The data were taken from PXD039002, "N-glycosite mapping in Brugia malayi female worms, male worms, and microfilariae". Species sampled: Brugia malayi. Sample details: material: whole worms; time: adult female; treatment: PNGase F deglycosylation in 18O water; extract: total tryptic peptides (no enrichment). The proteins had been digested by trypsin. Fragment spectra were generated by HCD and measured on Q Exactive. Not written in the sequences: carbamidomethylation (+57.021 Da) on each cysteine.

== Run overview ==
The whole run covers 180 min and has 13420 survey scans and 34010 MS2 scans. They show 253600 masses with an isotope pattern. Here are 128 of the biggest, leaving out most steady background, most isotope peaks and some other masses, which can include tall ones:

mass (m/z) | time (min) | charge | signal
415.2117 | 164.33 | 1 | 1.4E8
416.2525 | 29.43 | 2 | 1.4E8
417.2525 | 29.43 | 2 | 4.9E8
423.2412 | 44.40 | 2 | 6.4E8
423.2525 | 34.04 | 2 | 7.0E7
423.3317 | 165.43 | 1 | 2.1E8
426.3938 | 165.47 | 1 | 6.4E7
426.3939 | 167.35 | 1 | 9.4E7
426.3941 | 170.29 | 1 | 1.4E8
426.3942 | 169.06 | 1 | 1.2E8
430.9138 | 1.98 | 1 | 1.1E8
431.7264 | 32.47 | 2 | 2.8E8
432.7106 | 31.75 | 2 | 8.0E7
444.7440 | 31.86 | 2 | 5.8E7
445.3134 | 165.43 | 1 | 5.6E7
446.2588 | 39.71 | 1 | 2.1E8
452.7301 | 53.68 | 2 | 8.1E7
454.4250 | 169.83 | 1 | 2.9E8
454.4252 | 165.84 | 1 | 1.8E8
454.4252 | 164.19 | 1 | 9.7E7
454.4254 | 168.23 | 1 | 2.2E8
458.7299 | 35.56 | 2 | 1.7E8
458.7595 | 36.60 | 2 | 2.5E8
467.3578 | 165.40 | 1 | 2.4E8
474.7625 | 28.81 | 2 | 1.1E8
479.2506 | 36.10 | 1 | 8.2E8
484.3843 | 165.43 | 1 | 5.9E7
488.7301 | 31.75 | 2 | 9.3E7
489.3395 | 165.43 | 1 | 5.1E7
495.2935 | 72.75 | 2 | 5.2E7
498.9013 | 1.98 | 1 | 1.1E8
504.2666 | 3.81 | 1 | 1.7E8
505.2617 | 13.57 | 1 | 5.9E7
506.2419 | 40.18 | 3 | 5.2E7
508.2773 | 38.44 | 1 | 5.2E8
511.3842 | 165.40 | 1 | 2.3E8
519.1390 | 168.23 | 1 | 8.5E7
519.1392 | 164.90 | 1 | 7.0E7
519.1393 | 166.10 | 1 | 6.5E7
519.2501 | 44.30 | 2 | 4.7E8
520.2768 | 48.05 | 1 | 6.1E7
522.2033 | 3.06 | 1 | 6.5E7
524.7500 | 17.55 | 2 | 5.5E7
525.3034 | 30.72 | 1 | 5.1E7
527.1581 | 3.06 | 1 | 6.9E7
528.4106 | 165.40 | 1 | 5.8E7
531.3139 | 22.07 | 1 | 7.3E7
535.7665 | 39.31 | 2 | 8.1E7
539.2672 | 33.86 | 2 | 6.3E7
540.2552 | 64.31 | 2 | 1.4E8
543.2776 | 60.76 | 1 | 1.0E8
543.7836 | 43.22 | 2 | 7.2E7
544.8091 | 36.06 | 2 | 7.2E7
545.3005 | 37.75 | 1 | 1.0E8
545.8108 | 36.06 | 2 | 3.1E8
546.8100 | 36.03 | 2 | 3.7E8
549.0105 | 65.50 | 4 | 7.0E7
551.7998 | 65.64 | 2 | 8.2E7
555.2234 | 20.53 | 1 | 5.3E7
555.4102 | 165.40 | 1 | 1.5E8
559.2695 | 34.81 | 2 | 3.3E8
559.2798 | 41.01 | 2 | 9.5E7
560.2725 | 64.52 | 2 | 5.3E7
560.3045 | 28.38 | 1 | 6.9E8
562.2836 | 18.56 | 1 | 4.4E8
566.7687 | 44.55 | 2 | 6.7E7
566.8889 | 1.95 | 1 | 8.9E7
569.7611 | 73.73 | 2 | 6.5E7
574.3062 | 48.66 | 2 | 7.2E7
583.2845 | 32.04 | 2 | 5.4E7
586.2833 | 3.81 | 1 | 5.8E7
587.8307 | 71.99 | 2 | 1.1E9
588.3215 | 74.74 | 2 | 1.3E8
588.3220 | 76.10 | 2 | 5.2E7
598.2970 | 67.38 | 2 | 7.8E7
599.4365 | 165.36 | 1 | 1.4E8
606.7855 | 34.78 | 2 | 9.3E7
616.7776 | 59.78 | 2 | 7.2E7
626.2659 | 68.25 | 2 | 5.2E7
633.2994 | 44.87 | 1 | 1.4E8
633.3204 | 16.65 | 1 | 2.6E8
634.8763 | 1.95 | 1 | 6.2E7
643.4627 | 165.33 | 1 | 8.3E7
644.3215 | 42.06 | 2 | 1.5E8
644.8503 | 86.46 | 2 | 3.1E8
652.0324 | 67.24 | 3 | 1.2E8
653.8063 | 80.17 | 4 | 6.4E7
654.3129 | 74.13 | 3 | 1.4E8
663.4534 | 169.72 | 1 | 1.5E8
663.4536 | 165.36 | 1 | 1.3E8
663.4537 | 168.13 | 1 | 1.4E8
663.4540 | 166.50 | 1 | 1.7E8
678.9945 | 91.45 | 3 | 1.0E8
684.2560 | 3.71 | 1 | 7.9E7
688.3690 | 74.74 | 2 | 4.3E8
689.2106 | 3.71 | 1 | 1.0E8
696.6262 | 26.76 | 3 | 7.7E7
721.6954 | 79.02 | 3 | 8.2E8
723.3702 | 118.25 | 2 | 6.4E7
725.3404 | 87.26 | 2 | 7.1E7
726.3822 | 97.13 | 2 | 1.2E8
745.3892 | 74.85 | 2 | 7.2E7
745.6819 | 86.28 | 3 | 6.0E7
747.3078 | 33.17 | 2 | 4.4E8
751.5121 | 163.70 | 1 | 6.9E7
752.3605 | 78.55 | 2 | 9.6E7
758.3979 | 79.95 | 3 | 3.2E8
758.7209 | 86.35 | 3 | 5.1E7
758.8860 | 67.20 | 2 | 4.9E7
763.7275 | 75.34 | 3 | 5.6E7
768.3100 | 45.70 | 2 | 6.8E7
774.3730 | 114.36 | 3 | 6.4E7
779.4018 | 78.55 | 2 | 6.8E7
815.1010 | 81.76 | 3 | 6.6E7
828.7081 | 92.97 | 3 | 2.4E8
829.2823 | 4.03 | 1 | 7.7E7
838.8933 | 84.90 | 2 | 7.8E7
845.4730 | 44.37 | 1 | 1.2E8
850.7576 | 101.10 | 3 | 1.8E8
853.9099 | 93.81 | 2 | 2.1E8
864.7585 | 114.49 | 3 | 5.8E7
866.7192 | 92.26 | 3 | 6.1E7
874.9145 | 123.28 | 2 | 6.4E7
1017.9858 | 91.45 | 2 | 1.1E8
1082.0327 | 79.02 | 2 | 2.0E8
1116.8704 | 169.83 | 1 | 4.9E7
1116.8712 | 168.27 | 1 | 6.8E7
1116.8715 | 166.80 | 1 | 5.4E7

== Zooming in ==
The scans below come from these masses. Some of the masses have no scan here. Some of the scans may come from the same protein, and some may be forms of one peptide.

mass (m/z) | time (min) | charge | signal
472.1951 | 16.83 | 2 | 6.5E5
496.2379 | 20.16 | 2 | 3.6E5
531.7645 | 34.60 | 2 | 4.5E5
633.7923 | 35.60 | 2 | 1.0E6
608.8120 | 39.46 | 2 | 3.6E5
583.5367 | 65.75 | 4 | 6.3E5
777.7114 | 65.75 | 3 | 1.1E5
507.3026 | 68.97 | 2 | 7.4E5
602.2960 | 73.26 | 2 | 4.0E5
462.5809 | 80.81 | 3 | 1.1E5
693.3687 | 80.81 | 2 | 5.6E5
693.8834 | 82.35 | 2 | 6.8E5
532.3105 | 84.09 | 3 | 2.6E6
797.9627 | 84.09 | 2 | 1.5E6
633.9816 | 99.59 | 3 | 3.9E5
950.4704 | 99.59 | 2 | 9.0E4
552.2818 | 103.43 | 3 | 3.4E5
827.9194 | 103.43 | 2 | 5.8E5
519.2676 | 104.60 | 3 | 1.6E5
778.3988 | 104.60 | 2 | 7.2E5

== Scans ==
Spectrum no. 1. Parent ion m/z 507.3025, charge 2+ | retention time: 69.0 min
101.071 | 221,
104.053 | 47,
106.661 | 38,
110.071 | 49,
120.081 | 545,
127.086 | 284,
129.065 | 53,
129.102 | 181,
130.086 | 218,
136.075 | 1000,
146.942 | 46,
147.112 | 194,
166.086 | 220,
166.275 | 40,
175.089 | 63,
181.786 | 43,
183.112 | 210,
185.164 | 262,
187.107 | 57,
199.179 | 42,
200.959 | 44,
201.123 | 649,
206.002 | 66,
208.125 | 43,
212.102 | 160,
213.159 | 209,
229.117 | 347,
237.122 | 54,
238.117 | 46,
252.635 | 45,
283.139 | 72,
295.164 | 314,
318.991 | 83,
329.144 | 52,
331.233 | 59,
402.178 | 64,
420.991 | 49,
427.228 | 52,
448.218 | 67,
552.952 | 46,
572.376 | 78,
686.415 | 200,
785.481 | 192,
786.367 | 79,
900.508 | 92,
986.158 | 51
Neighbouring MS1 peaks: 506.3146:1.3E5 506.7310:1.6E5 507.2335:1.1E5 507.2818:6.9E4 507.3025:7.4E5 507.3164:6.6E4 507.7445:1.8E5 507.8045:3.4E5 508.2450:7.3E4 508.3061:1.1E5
Shortlist:
- LDVNLQALK (98%)
Annotated peaks:
101.071	imm Q
129.102	y1-H2O
130.086	y1-NH3
147.112	y1
201.123	a2
229.117	b2
329.144	DVN internal
331.233	y3
427.228	NLQA internal
572.376	y5
686.415	y6
785.481	y7
900.508	y8

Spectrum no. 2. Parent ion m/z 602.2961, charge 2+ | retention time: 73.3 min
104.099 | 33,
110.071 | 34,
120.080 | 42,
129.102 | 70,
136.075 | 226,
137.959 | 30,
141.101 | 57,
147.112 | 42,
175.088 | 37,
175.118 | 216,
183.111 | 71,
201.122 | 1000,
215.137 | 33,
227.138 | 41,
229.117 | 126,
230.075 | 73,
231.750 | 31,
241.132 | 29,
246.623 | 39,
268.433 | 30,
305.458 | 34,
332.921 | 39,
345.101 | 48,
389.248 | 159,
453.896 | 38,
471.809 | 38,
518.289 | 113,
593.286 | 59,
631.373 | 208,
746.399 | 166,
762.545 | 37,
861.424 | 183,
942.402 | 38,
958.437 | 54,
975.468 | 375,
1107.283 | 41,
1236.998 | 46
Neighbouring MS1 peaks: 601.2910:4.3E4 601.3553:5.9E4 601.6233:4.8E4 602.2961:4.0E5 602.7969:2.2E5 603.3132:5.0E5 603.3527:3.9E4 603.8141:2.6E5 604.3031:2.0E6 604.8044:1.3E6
Shortlist:
- DLNDDLETLR (99%)
Annotated peaks:
175.118	y1
201.122	a2
215.137	TL internal
229.117	b2
230.075	ND internal
345.101	NDD internal
389.248	y3
518.289	y4
593.286	parent-H2O(2+)
631.373	y5
746.399	y6
861.424	y7
958.437	y8-NH3
975.468	y8

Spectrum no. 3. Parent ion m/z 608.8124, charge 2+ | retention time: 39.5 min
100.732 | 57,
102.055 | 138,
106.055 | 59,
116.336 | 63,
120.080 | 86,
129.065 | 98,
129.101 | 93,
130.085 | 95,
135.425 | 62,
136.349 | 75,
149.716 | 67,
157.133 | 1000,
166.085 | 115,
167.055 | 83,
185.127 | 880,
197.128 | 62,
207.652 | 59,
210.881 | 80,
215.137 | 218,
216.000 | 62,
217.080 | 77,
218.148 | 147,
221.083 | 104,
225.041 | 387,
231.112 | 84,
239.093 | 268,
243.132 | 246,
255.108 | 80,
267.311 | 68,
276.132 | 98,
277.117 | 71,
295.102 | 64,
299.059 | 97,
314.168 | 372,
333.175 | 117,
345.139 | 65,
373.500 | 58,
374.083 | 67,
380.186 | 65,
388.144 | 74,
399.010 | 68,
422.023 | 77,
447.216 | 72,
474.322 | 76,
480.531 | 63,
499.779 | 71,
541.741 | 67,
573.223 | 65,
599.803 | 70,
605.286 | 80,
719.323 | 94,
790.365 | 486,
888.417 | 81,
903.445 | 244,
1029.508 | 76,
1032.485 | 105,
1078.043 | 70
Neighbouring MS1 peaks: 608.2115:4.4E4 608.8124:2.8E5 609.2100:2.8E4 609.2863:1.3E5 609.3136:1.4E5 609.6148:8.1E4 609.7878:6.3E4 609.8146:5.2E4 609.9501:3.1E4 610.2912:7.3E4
Shortlist:
- ALEIANSANDAK (99%)
Annotated peaks:
102.055	imm E
129.101	y1-H2O
130.085	y1-NH3
157.133	a2
185.127	b2
215.137	LE-CO internal
218.148	y2
243.132	LE internal
314.168	b3
333.175	y3
388.144	SAND internal
447.216	y4
599.803	parent-H2O(2+)
605.286	y6
719.323	y7
790.365	y8
903.445	y9
1032.485	y10

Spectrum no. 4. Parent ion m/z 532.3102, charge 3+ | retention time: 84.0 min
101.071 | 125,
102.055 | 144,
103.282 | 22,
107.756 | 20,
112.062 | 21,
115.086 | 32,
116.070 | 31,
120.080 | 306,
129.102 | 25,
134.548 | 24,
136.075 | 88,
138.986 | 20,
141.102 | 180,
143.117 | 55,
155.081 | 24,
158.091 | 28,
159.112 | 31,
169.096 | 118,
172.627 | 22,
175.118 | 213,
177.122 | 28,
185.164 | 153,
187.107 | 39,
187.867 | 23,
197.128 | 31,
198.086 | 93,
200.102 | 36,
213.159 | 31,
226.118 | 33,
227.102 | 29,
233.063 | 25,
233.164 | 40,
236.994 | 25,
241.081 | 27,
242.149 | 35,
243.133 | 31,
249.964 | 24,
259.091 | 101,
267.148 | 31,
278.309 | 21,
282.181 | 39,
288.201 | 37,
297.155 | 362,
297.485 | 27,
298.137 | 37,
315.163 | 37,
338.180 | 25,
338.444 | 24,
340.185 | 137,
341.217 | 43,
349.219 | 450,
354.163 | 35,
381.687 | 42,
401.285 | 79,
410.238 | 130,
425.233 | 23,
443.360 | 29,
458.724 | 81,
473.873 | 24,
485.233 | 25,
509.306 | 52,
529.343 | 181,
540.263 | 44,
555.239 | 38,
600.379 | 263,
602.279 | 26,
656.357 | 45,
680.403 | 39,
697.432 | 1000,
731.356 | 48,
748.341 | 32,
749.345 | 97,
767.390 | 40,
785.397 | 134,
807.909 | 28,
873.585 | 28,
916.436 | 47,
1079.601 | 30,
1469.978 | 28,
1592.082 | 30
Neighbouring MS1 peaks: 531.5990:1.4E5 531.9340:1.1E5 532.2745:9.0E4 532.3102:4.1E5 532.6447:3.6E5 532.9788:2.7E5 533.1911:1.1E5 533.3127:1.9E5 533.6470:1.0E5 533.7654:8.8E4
Shortlist:
- IVQSVEELPAQIIR (99%)
Annotated peaks:
101.071	imm Q
102.055	imm E
141.102	PA-CO internal
158.091	y1-NH3
159.112	SV-CO internal
169.096	PA internal
175.118	y1
185.164	a2
187.107	SV internal
200.102	AQ internal
213.159	b2
241.081	EE-H2O internal
242.149	QI internal
243.133	EL internal
259.091	EE internal
282.181	LPA internal
288.201	y2
297.155	PAQ internal
315.163	VQS internal
340.185	ELP internal
341.217	b3
349.219	y6(2+)
401.285	y3
410.238	b4-H2O
509.306	b5-H2O
529.343	y4
600.379	y5
656.357	b6
680.403	y6-NH3
697.432	y6
767.390	b7-H2O
785.397	b7

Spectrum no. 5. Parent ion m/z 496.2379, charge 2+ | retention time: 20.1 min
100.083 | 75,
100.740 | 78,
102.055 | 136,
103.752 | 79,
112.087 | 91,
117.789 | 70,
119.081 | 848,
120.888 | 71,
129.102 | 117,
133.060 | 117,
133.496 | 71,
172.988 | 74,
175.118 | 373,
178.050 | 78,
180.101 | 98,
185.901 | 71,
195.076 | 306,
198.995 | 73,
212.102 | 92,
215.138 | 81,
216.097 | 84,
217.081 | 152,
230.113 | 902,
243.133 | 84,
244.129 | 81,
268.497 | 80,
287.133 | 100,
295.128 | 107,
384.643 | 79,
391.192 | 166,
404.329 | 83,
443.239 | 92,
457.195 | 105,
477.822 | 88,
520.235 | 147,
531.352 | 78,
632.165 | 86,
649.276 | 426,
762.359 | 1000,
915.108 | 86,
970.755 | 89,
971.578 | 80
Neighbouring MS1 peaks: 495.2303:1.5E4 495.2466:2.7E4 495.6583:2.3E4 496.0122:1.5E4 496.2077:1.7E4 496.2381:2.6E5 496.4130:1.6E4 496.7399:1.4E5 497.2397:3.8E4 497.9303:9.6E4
Shortlist:
- TQLEESER (99%)
Annotated peaks:
102.055	imm E
112.087	imm R-NH3
175.118	y1
212.102	b2-H2O
215.138	LE-CO internal
217.081	ES internal
230.113	b2
243.133	LE internal
287.133	y2-NH3
391.192	y3
520.235	y4
649.276	y5
762.359	y6

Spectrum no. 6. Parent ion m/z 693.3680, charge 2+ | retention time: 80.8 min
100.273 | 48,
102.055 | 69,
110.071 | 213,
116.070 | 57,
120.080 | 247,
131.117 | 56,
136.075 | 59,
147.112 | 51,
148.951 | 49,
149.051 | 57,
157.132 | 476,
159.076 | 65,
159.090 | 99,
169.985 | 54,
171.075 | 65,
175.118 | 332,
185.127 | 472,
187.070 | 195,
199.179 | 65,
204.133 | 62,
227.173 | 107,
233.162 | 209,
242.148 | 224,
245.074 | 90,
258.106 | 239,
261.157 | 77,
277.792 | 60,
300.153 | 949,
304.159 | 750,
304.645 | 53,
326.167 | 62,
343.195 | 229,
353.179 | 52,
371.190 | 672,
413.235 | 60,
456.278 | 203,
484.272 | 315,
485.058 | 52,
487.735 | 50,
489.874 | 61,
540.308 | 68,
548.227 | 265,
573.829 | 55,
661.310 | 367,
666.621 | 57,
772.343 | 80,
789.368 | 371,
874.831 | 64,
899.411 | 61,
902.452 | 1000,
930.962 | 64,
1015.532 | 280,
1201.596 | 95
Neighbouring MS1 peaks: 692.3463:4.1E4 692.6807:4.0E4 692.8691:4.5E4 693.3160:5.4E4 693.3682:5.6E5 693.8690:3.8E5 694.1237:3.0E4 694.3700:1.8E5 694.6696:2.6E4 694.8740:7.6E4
Shortlist:
- LADAILQLEDER (99%)
Annotated peaks:
102.055	imm E
157.132	a2
159.076	AD-CO internal
175.118	y1
185.127	b2
187.070	AD internal
199.179	IL-CO internal
227.173	IL internal
242.148	LQ internal
245.074	ED internal
258.106	ADA internal
300.153	b3
304.159	y2
343.195	a4
353.179	b4-H2O
371.190	b4
413.235	DAIL internal
456.278	a5
484.272	b5
548.227	y4
661.310	y5
772.343	y6-NH3
789.368	y6
902.452	y7
1015.532	y8
1201.596	y10

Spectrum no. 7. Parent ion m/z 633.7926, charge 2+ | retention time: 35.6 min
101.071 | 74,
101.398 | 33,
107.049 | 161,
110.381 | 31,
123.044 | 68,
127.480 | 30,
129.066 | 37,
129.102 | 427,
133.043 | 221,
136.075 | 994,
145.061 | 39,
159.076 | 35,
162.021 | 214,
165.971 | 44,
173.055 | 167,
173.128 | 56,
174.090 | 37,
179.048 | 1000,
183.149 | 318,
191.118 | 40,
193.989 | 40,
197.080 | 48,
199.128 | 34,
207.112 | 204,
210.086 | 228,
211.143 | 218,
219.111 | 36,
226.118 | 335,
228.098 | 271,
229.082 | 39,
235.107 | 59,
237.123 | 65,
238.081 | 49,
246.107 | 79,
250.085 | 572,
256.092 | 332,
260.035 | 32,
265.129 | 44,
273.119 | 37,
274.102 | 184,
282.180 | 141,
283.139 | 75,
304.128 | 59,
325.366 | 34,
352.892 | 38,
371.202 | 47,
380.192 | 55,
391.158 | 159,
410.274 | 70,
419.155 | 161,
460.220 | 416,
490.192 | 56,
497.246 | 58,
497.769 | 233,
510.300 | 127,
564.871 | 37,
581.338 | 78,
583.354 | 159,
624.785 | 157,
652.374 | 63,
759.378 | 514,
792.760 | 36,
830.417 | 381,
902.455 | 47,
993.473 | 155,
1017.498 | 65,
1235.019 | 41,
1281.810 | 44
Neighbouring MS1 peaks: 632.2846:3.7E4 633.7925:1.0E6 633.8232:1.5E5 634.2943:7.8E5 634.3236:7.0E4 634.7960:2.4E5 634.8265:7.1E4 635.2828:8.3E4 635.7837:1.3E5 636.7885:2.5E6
Shortlist:
- DGTYAGNKPIAC (99%)
Annotated peaks:
101.071	AG-CO internal
129.066	AG internal
133.043	imm C(cam)
136.075	imm Y
145.061	a2
159.076	GT internal
173.055	b2
179.048	y1
183.149	PI-CO internal
207.112	YA-CO internal
211.143	PI internal
235.107	YA internal
246.107	a3
250.085	y2
256.092	b3-H2O
274.102	b3
282.180	PIA internal
371.202	AGNK internal
380.192	y7(2+)
410.274	KPIA internal
419.155	b4-H2O
460.220	y4
490.192	b5-H2O
497.246	y9(2+)
624.785	parent-H2O(2+)
759.378	y7
830.417	y8
993.473	y9
1017.498	b10

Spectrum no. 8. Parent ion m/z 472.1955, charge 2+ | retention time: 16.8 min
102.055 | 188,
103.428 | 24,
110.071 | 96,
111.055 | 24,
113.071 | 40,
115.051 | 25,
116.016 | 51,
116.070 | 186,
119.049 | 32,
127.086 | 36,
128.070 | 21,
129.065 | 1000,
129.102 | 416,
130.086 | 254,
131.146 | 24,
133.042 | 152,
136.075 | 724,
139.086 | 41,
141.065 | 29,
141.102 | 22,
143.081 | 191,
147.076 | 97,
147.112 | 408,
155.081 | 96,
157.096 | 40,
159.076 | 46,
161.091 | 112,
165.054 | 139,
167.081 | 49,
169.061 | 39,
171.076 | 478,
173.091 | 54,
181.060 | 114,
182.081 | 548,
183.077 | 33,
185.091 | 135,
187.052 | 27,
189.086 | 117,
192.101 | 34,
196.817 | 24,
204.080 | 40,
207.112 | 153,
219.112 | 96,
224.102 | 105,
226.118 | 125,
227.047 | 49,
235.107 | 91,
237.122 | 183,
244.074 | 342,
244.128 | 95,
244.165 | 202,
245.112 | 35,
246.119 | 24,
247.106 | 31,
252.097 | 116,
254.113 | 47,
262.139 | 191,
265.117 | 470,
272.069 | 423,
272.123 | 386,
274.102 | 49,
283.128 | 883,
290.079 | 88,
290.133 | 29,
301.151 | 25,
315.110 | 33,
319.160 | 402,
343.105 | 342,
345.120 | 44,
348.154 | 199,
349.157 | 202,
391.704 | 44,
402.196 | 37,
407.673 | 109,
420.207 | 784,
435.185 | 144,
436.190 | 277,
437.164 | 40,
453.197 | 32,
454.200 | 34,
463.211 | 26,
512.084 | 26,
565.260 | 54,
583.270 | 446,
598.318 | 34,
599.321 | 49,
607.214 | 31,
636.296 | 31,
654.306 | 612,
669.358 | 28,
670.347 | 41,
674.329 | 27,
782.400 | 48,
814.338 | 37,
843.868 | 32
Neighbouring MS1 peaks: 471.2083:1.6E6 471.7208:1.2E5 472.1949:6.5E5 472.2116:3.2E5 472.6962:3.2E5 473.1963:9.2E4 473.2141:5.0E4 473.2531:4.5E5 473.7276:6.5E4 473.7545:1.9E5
Shortlist:
- ECAYTGDK (99%)
Annotated peaks:
102.055	a1
129.102	y1-H2O
130.086	y1-NH3
133.042	imm C(cam)
136.075	imm Y
147.112	y1
244.128	y2-H2O
245.112	y2-NH3
262.139	y2
272.069	b2-H2O
274.102	TGD internal
290.079	b2
301.151	y3-H2O
319.160	y3
343.105	b3-H2O
402.196	y4-H2O
407.673	y7(2+)
420.207	y4
437.164	YTGD internal
565.260	y5-H2O
583.270	y5
607.214	b5-H2O
636.296	y6-H2O
654.306	y6
814.338	y7

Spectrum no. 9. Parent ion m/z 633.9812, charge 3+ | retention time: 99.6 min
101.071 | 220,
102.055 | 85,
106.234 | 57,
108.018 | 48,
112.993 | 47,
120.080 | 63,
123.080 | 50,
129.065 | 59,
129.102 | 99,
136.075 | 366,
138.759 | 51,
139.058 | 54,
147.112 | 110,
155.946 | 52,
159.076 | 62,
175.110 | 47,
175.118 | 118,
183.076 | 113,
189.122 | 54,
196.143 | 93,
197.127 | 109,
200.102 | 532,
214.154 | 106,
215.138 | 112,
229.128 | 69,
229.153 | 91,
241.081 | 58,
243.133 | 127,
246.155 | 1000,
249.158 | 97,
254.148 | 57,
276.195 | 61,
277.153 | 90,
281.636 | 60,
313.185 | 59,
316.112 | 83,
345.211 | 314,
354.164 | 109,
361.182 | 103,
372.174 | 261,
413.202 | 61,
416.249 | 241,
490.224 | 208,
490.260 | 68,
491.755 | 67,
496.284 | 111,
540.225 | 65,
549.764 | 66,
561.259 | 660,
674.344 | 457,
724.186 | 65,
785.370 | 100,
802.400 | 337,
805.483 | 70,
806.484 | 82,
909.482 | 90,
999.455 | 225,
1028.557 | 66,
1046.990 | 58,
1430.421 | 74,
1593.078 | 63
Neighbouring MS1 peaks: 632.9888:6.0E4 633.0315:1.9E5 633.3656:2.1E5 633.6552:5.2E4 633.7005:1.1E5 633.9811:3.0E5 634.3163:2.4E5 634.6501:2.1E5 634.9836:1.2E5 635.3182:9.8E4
Shortlist:
- AQIEELEDAVQIAEDAR (99%)
Annotated peaks:
101.071	imm Q
102.055	imm E
175.118	y1
183.076	b2-NH3
200.102	b2
215.138	IE-CO internal
229.128	y2-NH3
243.133	IE internal
246.155	y2
313.185	b3
316.112	EDA internal
354.164	IEE-H2O internal
361.182	y3
372.174	IEE internal
490.224	y4
561.259	y5
674.344	y6
785.370	y7-NH3
802.400	y7
999.455	b9

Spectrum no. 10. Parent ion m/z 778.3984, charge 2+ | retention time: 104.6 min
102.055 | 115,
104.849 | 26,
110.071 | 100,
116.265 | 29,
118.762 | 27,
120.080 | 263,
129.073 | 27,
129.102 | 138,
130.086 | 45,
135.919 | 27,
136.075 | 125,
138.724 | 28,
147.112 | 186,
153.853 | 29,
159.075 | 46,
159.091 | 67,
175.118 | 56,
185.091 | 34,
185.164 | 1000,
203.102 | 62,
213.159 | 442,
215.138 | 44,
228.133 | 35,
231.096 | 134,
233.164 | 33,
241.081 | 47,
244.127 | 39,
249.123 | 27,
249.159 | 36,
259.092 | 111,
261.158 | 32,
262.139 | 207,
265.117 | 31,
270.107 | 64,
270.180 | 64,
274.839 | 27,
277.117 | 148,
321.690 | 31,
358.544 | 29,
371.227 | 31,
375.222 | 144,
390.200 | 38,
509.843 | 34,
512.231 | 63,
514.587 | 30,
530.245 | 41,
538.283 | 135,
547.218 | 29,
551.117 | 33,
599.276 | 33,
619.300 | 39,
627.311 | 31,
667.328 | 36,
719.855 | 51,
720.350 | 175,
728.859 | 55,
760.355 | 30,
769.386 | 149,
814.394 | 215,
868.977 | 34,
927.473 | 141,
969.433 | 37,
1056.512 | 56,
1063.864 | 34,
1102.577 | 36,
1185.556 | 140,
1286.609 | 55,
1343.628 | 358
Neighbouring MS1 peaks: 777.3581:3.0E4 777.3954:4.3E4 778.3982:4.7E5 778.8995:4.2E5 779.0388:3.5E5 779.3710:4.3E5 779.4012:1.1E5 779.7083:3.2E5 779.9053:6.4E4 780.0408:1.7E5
Shortlist:
- VLGTEELFEYIDK (99%)
Annotated peaks:
102.055	imm E
120.080	imm F
129.102	y1-H2O
130.086	y1-NH3
136.075	imm Y
147.112	y1
159.075	GT internal
185.164	a2
203.102	TE-CO internal
213.159	b2
231.096	TE internal
233.164	LF-CO internal
241.081	EE-H2O internal
244.127	y2-H2O
249.123	FE-CO internal
259.092	EE internal
261.158	LF internal
262.139	y2
270.180	b3
277.117	FE internal
371.227	b4
375.222	y3
390.200	ELF internal
538.283	y4
667.328	y5
719.855	y12-H2O(2+)
720.350	y12-NH3(2+)
728.859	y12(2+)
769.386	parent-H2O(2+)
814.394	y6
927.473	y7
1056.512	y8
1185.556	y9
1286.609	y10
1343.628	y11

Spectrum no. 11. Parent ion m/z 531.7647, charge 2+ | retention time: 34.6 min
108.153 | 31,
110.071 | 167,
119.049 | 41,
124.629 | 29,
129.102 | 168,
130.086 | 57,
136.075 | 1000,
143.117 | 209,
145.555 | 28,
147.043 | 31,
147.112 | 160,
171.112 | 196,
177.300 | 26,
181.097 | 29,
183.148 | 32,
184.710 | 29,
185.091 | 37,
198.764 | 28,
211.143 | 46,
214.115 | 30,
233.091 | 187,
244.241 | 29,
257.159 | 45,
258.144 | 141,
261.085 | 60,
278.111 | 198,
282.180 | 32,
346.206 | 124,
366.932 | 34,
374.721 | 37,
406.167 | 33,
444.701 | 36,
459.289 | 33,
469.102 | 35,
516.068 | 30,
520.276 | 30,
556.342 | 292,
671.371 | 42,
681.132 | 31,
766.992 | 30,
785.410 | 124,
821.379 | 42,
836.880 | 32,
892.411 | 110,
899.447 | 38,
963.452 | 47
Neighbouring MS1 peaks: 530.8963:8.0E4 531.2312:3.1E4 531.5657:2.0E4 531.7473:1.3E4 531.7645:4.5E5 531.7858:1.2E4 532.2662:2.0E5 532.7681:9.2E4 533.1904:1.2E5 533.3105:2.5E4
Shortlist:
- YNNDPLAQK (99%)
Annotated peaks:
129.102	y1-H2O
130.086	y1-NH3
136.075	imm Y
147.112	y1
183.148	PL-CO internal
211.143	PL internal
257.159	y2-H2O
258.144	y2-NH3
261.085	b2-NH3
278.111	b2
282.180	PLA internal
346.206	y3
459.289	y4
556.342	y5
671.371	y6
785.410	y7
899.447	y8

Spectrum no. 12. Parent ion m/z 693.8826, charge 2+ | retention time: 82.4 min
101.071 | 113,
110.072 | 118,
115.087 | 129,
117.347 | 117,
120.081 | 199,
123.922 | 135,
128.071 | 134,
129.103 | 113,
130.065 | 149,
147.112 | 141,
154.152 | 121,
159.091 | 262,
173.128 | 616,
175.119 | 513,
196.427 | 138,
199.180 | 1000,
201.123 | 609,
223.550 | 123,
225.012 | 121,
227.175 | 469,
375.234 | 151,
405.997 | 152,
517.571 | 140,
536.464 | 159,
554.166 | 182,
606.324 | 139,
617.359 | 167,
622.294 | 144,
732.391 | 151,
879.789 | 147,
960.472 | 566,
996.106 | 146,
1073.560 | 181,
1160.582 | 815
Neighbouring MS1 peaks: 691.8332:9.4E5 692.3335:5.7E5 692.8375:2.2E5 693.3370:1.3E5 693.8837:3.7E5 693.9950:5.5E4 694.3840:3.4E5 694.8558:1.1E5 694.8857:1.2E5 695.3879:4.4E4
Shortlist:
- ILSLNNDLESLR (99%)
Annotated peaks:
173.128	LS-CO internal
175.119	y1
199.180	a2
201.123	LS internal
227.175	b2
375.234	y3
617.359	y5
732.391	y6
960.472	y8
1073.560	y9
1160.582	y10

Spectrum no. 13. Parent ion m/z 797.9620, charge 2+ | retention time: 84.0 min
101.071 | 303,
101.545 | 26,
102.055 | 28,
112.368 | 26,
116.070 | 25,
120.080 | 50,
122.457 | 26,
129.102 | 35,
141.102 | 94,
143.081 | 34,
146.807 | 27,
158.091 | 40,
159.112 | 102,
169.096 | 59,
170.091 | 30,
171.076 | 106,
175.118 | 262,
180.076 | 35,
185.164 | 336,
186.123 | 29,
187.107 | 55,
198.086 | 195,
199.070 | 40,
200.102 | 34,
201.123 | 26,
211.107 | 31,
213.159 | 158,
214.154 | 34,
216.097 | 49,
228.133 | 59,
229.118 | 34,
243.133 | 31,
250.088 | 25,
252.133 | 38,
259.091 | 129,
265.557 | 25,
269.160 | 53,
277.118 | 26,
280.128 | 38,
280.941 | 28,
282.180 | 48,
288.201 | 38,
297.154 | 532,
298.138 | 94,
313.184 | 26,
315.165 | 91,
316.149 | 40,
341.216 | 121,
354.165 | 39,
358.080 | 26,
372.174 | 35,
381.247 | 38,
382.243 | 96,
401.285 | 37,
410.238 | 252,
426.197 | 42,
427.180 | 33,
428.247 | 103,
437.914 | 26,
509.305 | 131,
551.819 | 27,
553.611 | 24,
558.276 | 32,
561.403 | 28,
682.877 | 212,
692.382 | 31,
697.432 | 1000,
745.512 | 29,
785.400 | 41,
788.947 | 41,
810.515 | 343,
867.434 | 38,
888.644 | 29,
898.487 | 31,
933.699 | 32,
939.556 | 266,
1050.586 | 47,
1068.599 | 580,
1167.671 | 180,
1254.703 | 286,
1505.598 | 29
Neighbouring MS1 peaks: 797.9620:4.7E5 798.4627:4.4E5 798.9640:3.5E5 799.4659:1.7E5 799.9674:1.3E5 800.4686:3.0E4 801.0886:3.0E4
Same neutral mass as scan 4, in a different charge state and at about the same time. Recurring here: that scan's b2, b3, b7, y1, y2, y3 and y6.
Shortlist:
- IVQSVEELPAQIIR (99%)
Annotated peaks:
101.071	imm Q
102.055	imm E
141.102	PA-CO internal
158.091	y1-NH3
159.112	SV-CO internal
169.096	PA internal
175.118	y1
185.164	a2
187.107	SV internal
198.086	QS-H2O internal
200.102	AQ internal
201.123	VE-CO internal
211.107	VE-H2O internal
213.159	b2
216.097	QS internal
228.133	VQ internal
229.118	VE internal
243.133	EL internal
259.091	EE internal
282.180	LPA internal
288.201	y2
297.154	PAQ internal
298.138	SVE-H2O internal
313.184	AQI internal
315.165	VQS internal
316.149	SVE internal
341.216	b3
354.165	EEL-H2O internal
372.174	EEL internal
401.285	y3
410.238	b4-H2O
428.247	b4
509.305	b5-H2O
682.877	y12-H2O(2+)
697.432	y6
785.400	b7
788.947	parent-H2O(2+)
810.515	y7
898.487	b8
939.556	y8
1050.586	y9-H2O
1068.599	y9
1167.671	y10
1254.703	y11

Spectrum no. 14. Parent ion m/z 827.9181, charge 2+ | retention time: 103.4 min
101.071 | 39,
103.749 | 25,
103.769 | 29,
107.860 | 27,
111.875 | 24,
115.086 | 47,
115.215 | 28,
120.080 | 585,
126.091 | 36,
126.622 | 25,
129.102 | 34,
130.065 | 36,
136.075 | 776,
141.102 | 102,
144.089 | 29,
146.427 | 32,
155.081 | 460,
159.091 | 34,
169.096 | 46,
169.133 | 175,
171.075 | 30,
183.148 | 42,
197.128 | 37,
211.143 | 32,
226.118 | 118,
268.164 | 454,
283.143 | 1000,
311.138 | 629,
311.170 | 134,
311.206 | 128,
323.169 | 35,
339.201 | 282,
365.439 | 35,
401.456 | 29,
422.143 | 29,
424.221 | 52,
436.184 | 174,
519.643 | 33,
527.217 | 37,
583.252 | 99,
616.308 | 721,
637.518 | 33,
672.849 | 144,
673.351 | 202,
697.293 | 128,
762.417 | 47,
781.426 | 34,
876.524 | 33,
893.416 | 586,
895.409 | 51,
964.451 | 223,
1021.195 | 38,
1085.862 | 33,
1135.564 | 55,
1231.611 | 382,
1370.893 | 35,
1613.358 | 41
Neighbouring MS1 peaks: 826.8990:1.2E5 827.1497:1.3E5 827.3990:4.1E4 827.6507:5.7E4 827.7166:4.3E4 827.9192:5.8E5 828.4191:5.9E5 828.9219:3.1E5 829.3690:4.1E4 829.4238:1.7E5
Shortlist:
- FYLPGLAPVNFCEK (99%)
Annotated peaks:
120.080	imm F
129.102	y1-H2O
136.075	imm Y
141.102	AP-CO internal
155.081	PG internal
169.096	AP internal
169.133	PV-CO internal
183.148	LP-CO internal
197.128	PV internal
211.143	LP internal
268.164	LPG internal
283.143	a2
311.138	b2
311.170	PVN internal
339.201	PGLA internal
424.221	b3
436.184	y3
583.252	y4
616.308	y11(2+)
672.849	y12(2+)
673.351	y12(2+) isotope
697.293	y5
762.417	b7
893.416	y7
964.451	y8
1231.611	y11

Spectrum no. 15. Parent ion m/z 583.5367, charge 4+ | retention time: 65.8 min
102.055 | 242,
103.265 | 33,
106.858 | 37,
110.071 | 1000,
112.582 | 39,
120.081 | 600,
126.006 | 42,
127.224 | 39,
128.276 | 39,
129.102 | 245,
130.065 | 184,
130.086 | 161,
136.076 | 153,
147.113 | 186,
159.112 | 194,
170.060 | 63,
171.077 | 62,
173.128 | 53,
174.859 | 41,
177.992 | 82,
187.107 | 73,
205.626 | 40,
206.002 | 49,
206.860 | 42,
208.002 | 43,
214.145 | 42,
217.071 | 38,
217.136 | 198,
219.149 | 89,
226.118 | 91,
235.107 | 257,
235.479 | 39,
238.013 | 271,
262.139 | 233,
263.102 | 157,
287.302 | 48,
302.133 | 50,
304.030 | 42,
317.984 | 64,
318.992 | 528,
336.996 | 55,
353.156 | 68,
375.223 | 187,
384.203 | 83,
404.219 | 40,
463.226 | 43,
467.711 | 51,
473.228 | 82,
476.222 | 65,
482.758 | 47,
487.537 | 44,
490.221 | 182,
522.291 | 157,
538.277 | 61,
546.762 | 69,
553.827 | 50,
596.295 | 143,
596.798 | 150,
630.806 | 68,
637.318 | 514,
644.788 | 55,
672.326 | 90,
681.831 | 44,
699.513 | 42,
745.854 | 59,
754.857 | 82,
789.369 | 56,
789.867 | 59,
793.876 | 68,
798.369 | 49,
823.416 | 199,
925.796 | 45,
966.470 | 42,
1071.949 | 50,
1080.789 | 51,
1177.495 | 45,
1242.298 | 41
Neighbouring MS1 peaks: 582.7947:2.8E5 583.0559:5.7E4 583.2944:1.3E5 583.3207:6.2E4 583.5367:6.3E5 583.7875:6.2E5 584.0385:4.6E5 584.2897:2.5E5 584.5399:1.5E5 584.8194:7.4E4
Shortlist:
- FVHSENQHLVSTESVDFLDK (99%)
Annotated peaks:
102.055	imm E
110.071	imm H
120.081	imm F
129.102	y1-H2O
130.086	y1-NH3
147.113	y1
159.112	VS-CO internal
187.107	VS internal
219.149	a2
235.107	DF-CO internal
262.139	y2
263.102	DF internal
302.133	SVD internal
375.223	y3
384.203	b3
490.221	b8(2+)
522.291	y4
546.762	b9(2+)
596.295	b10(2+)
596.798	b10(2+) isotope
630.806	b11-H2O(2+)
637.318	y5
745.854	b13-H2O(2+)
754.857	b13(2+)
789.369	b14-H2O(2+)
789.867	b14-NH3(2+)
798.369	b14(2+)
823.416	y7

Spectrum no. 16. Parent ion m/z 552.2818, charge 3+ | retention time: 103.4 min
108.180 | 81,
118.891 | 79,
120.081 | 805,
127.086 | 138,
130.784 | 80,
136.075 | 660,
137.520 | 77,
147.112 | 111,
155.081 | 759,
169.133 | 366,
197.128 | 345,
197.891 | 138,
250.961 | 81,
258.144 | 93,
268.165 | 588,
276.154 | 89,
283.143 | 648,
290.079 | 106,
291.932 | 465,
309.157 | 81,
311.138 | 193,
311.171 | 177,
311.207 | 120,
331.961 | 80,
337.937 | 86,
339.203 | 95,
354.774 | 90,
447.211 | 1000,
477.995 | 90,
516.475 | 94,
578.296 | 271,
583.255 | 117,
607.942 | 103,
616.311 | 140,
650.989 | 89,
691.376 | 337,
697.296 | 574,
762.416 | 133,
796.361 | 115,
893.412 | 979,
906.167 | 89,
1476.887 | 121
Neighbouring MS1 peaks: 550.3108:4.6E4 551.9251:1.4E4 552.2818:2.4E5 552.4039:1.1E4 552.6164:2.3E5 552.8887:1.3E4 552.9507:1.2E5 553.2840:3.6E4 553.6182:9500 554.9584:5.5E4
Same neutral mass as scan 14, in a different charge state and at about the same time. Shared peaks include that scan's b2, b7, y4, y5, y7 and y11(2+).
Shortlist:
- FYLPGLAPVNFCEK (99%)
Annotated peaks:
120.081	imm F
127.086	PG-CO internal
136.075	imm Y
147.112	y1
155.081	PG internal
169.133	PV-CO internal
197.128	PV internal
258.144	y2-H2O
268.165	LPG internal
276.154	y2
283.143	a2
290.079	CE internal
311.138	b2
311.171	PVN internal
339.203	PGLA internal
447.211	y7(2+)
578.296	b5
583.255	y4
616.311	y11(2+)
691.376	b6
697.296	y5
762.416	b7
796.361	y6
893.412	y7

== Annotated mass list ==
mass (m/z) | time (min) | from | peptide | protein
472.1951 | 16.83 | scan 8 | ECAYTGDK | Protein quiver (A0A4E9F650)
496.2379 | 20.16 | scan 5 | TQLEESER | Bma-nmy-1
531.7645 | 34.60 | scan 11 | YNNDPLAQK | Bma-tag-123
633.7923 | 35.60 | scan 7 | DGTYAGNKPIAC | Protein quiver (A0A4E9F650)
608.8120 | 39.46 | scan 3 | ALEIANSANDAK | Bma-nmy-1
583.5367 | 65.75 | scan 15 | FVHSENQHLVSTESVDFLDK | bma-kin-3
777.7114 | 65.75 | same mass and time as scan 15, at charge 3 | FVHSENQHLVSTESVDFLDK | bma-kin-3
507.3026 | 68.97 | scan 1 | LDVNLQALK | Bma-nmy-1
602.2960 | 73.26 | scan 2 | DLNDDLETLR | Bma-nmy-1
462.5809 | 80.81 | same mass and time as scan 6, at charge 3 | LADAILQLEDER | Bma-nmy-1
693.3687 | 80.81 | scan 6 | LADAILQLEDER | Bma-nmy-1
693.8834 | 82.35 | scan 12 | ILSLNNDLESLR | Bma-nmy-1
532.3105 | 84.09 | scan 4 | IVQSVEELPAQIIR | Protein quiver (A0A4E9F650)
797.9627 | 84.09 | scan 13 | IVQSVEELPAQIIR | Protein quiver (A0A4E9F650)
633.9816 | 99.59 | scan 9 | AQIEELEDAVQIAEDAR | Bma-nmy-1
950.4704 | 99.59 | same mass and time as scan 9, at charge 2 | AQIEELEDAVQIAEDAR | Bma-nmy-1
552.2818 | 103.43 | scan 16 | FYLPGLAPVNFCEK | Bma-tag-123
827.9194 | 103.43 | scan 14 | FYLPGLAPVNFCEK | Bma-tag-123
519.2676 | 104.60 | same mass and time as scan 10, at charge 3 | VLGTEELFEYIDK | bma-kin-3
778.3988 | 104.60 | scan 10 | VLGTEELFEYIDK | bma-kin-3

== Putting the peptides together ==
- Scans 1, 2, 3, 5, 6, 9 and 12: 7 peptides of Myosin heavy chain, nonmuscle type 1, putative (Bma-nmy-1, A0A4E9EPB8). These scans cover residues 1142-1151, 1181-1192, 1482-1501, 1543-1559, 1562-1570 and 1845-1856 of its 1968 residues.
- Scans 4, 7, 8 and 13: 3 peptides of Protein quiver (Bm2228, A0A4E9F650). These scans cover residues 66-77 and 80-101 of its 159 residues.
- Scans 10 and 15: 2 peptides of Casein kinase II subunit alpha (bma-kin-3, A0A0K0J2Q0). These scans cover residues 259-271 and 295-314 of its 389 residues.
- Scans 11, 14 and 16: 2 peptides of Transmembrane 9 superfamily member (Bma-tag-123, A0A0K0J988). These scans cover residues 21-34 and 113-121 of its 653 residues.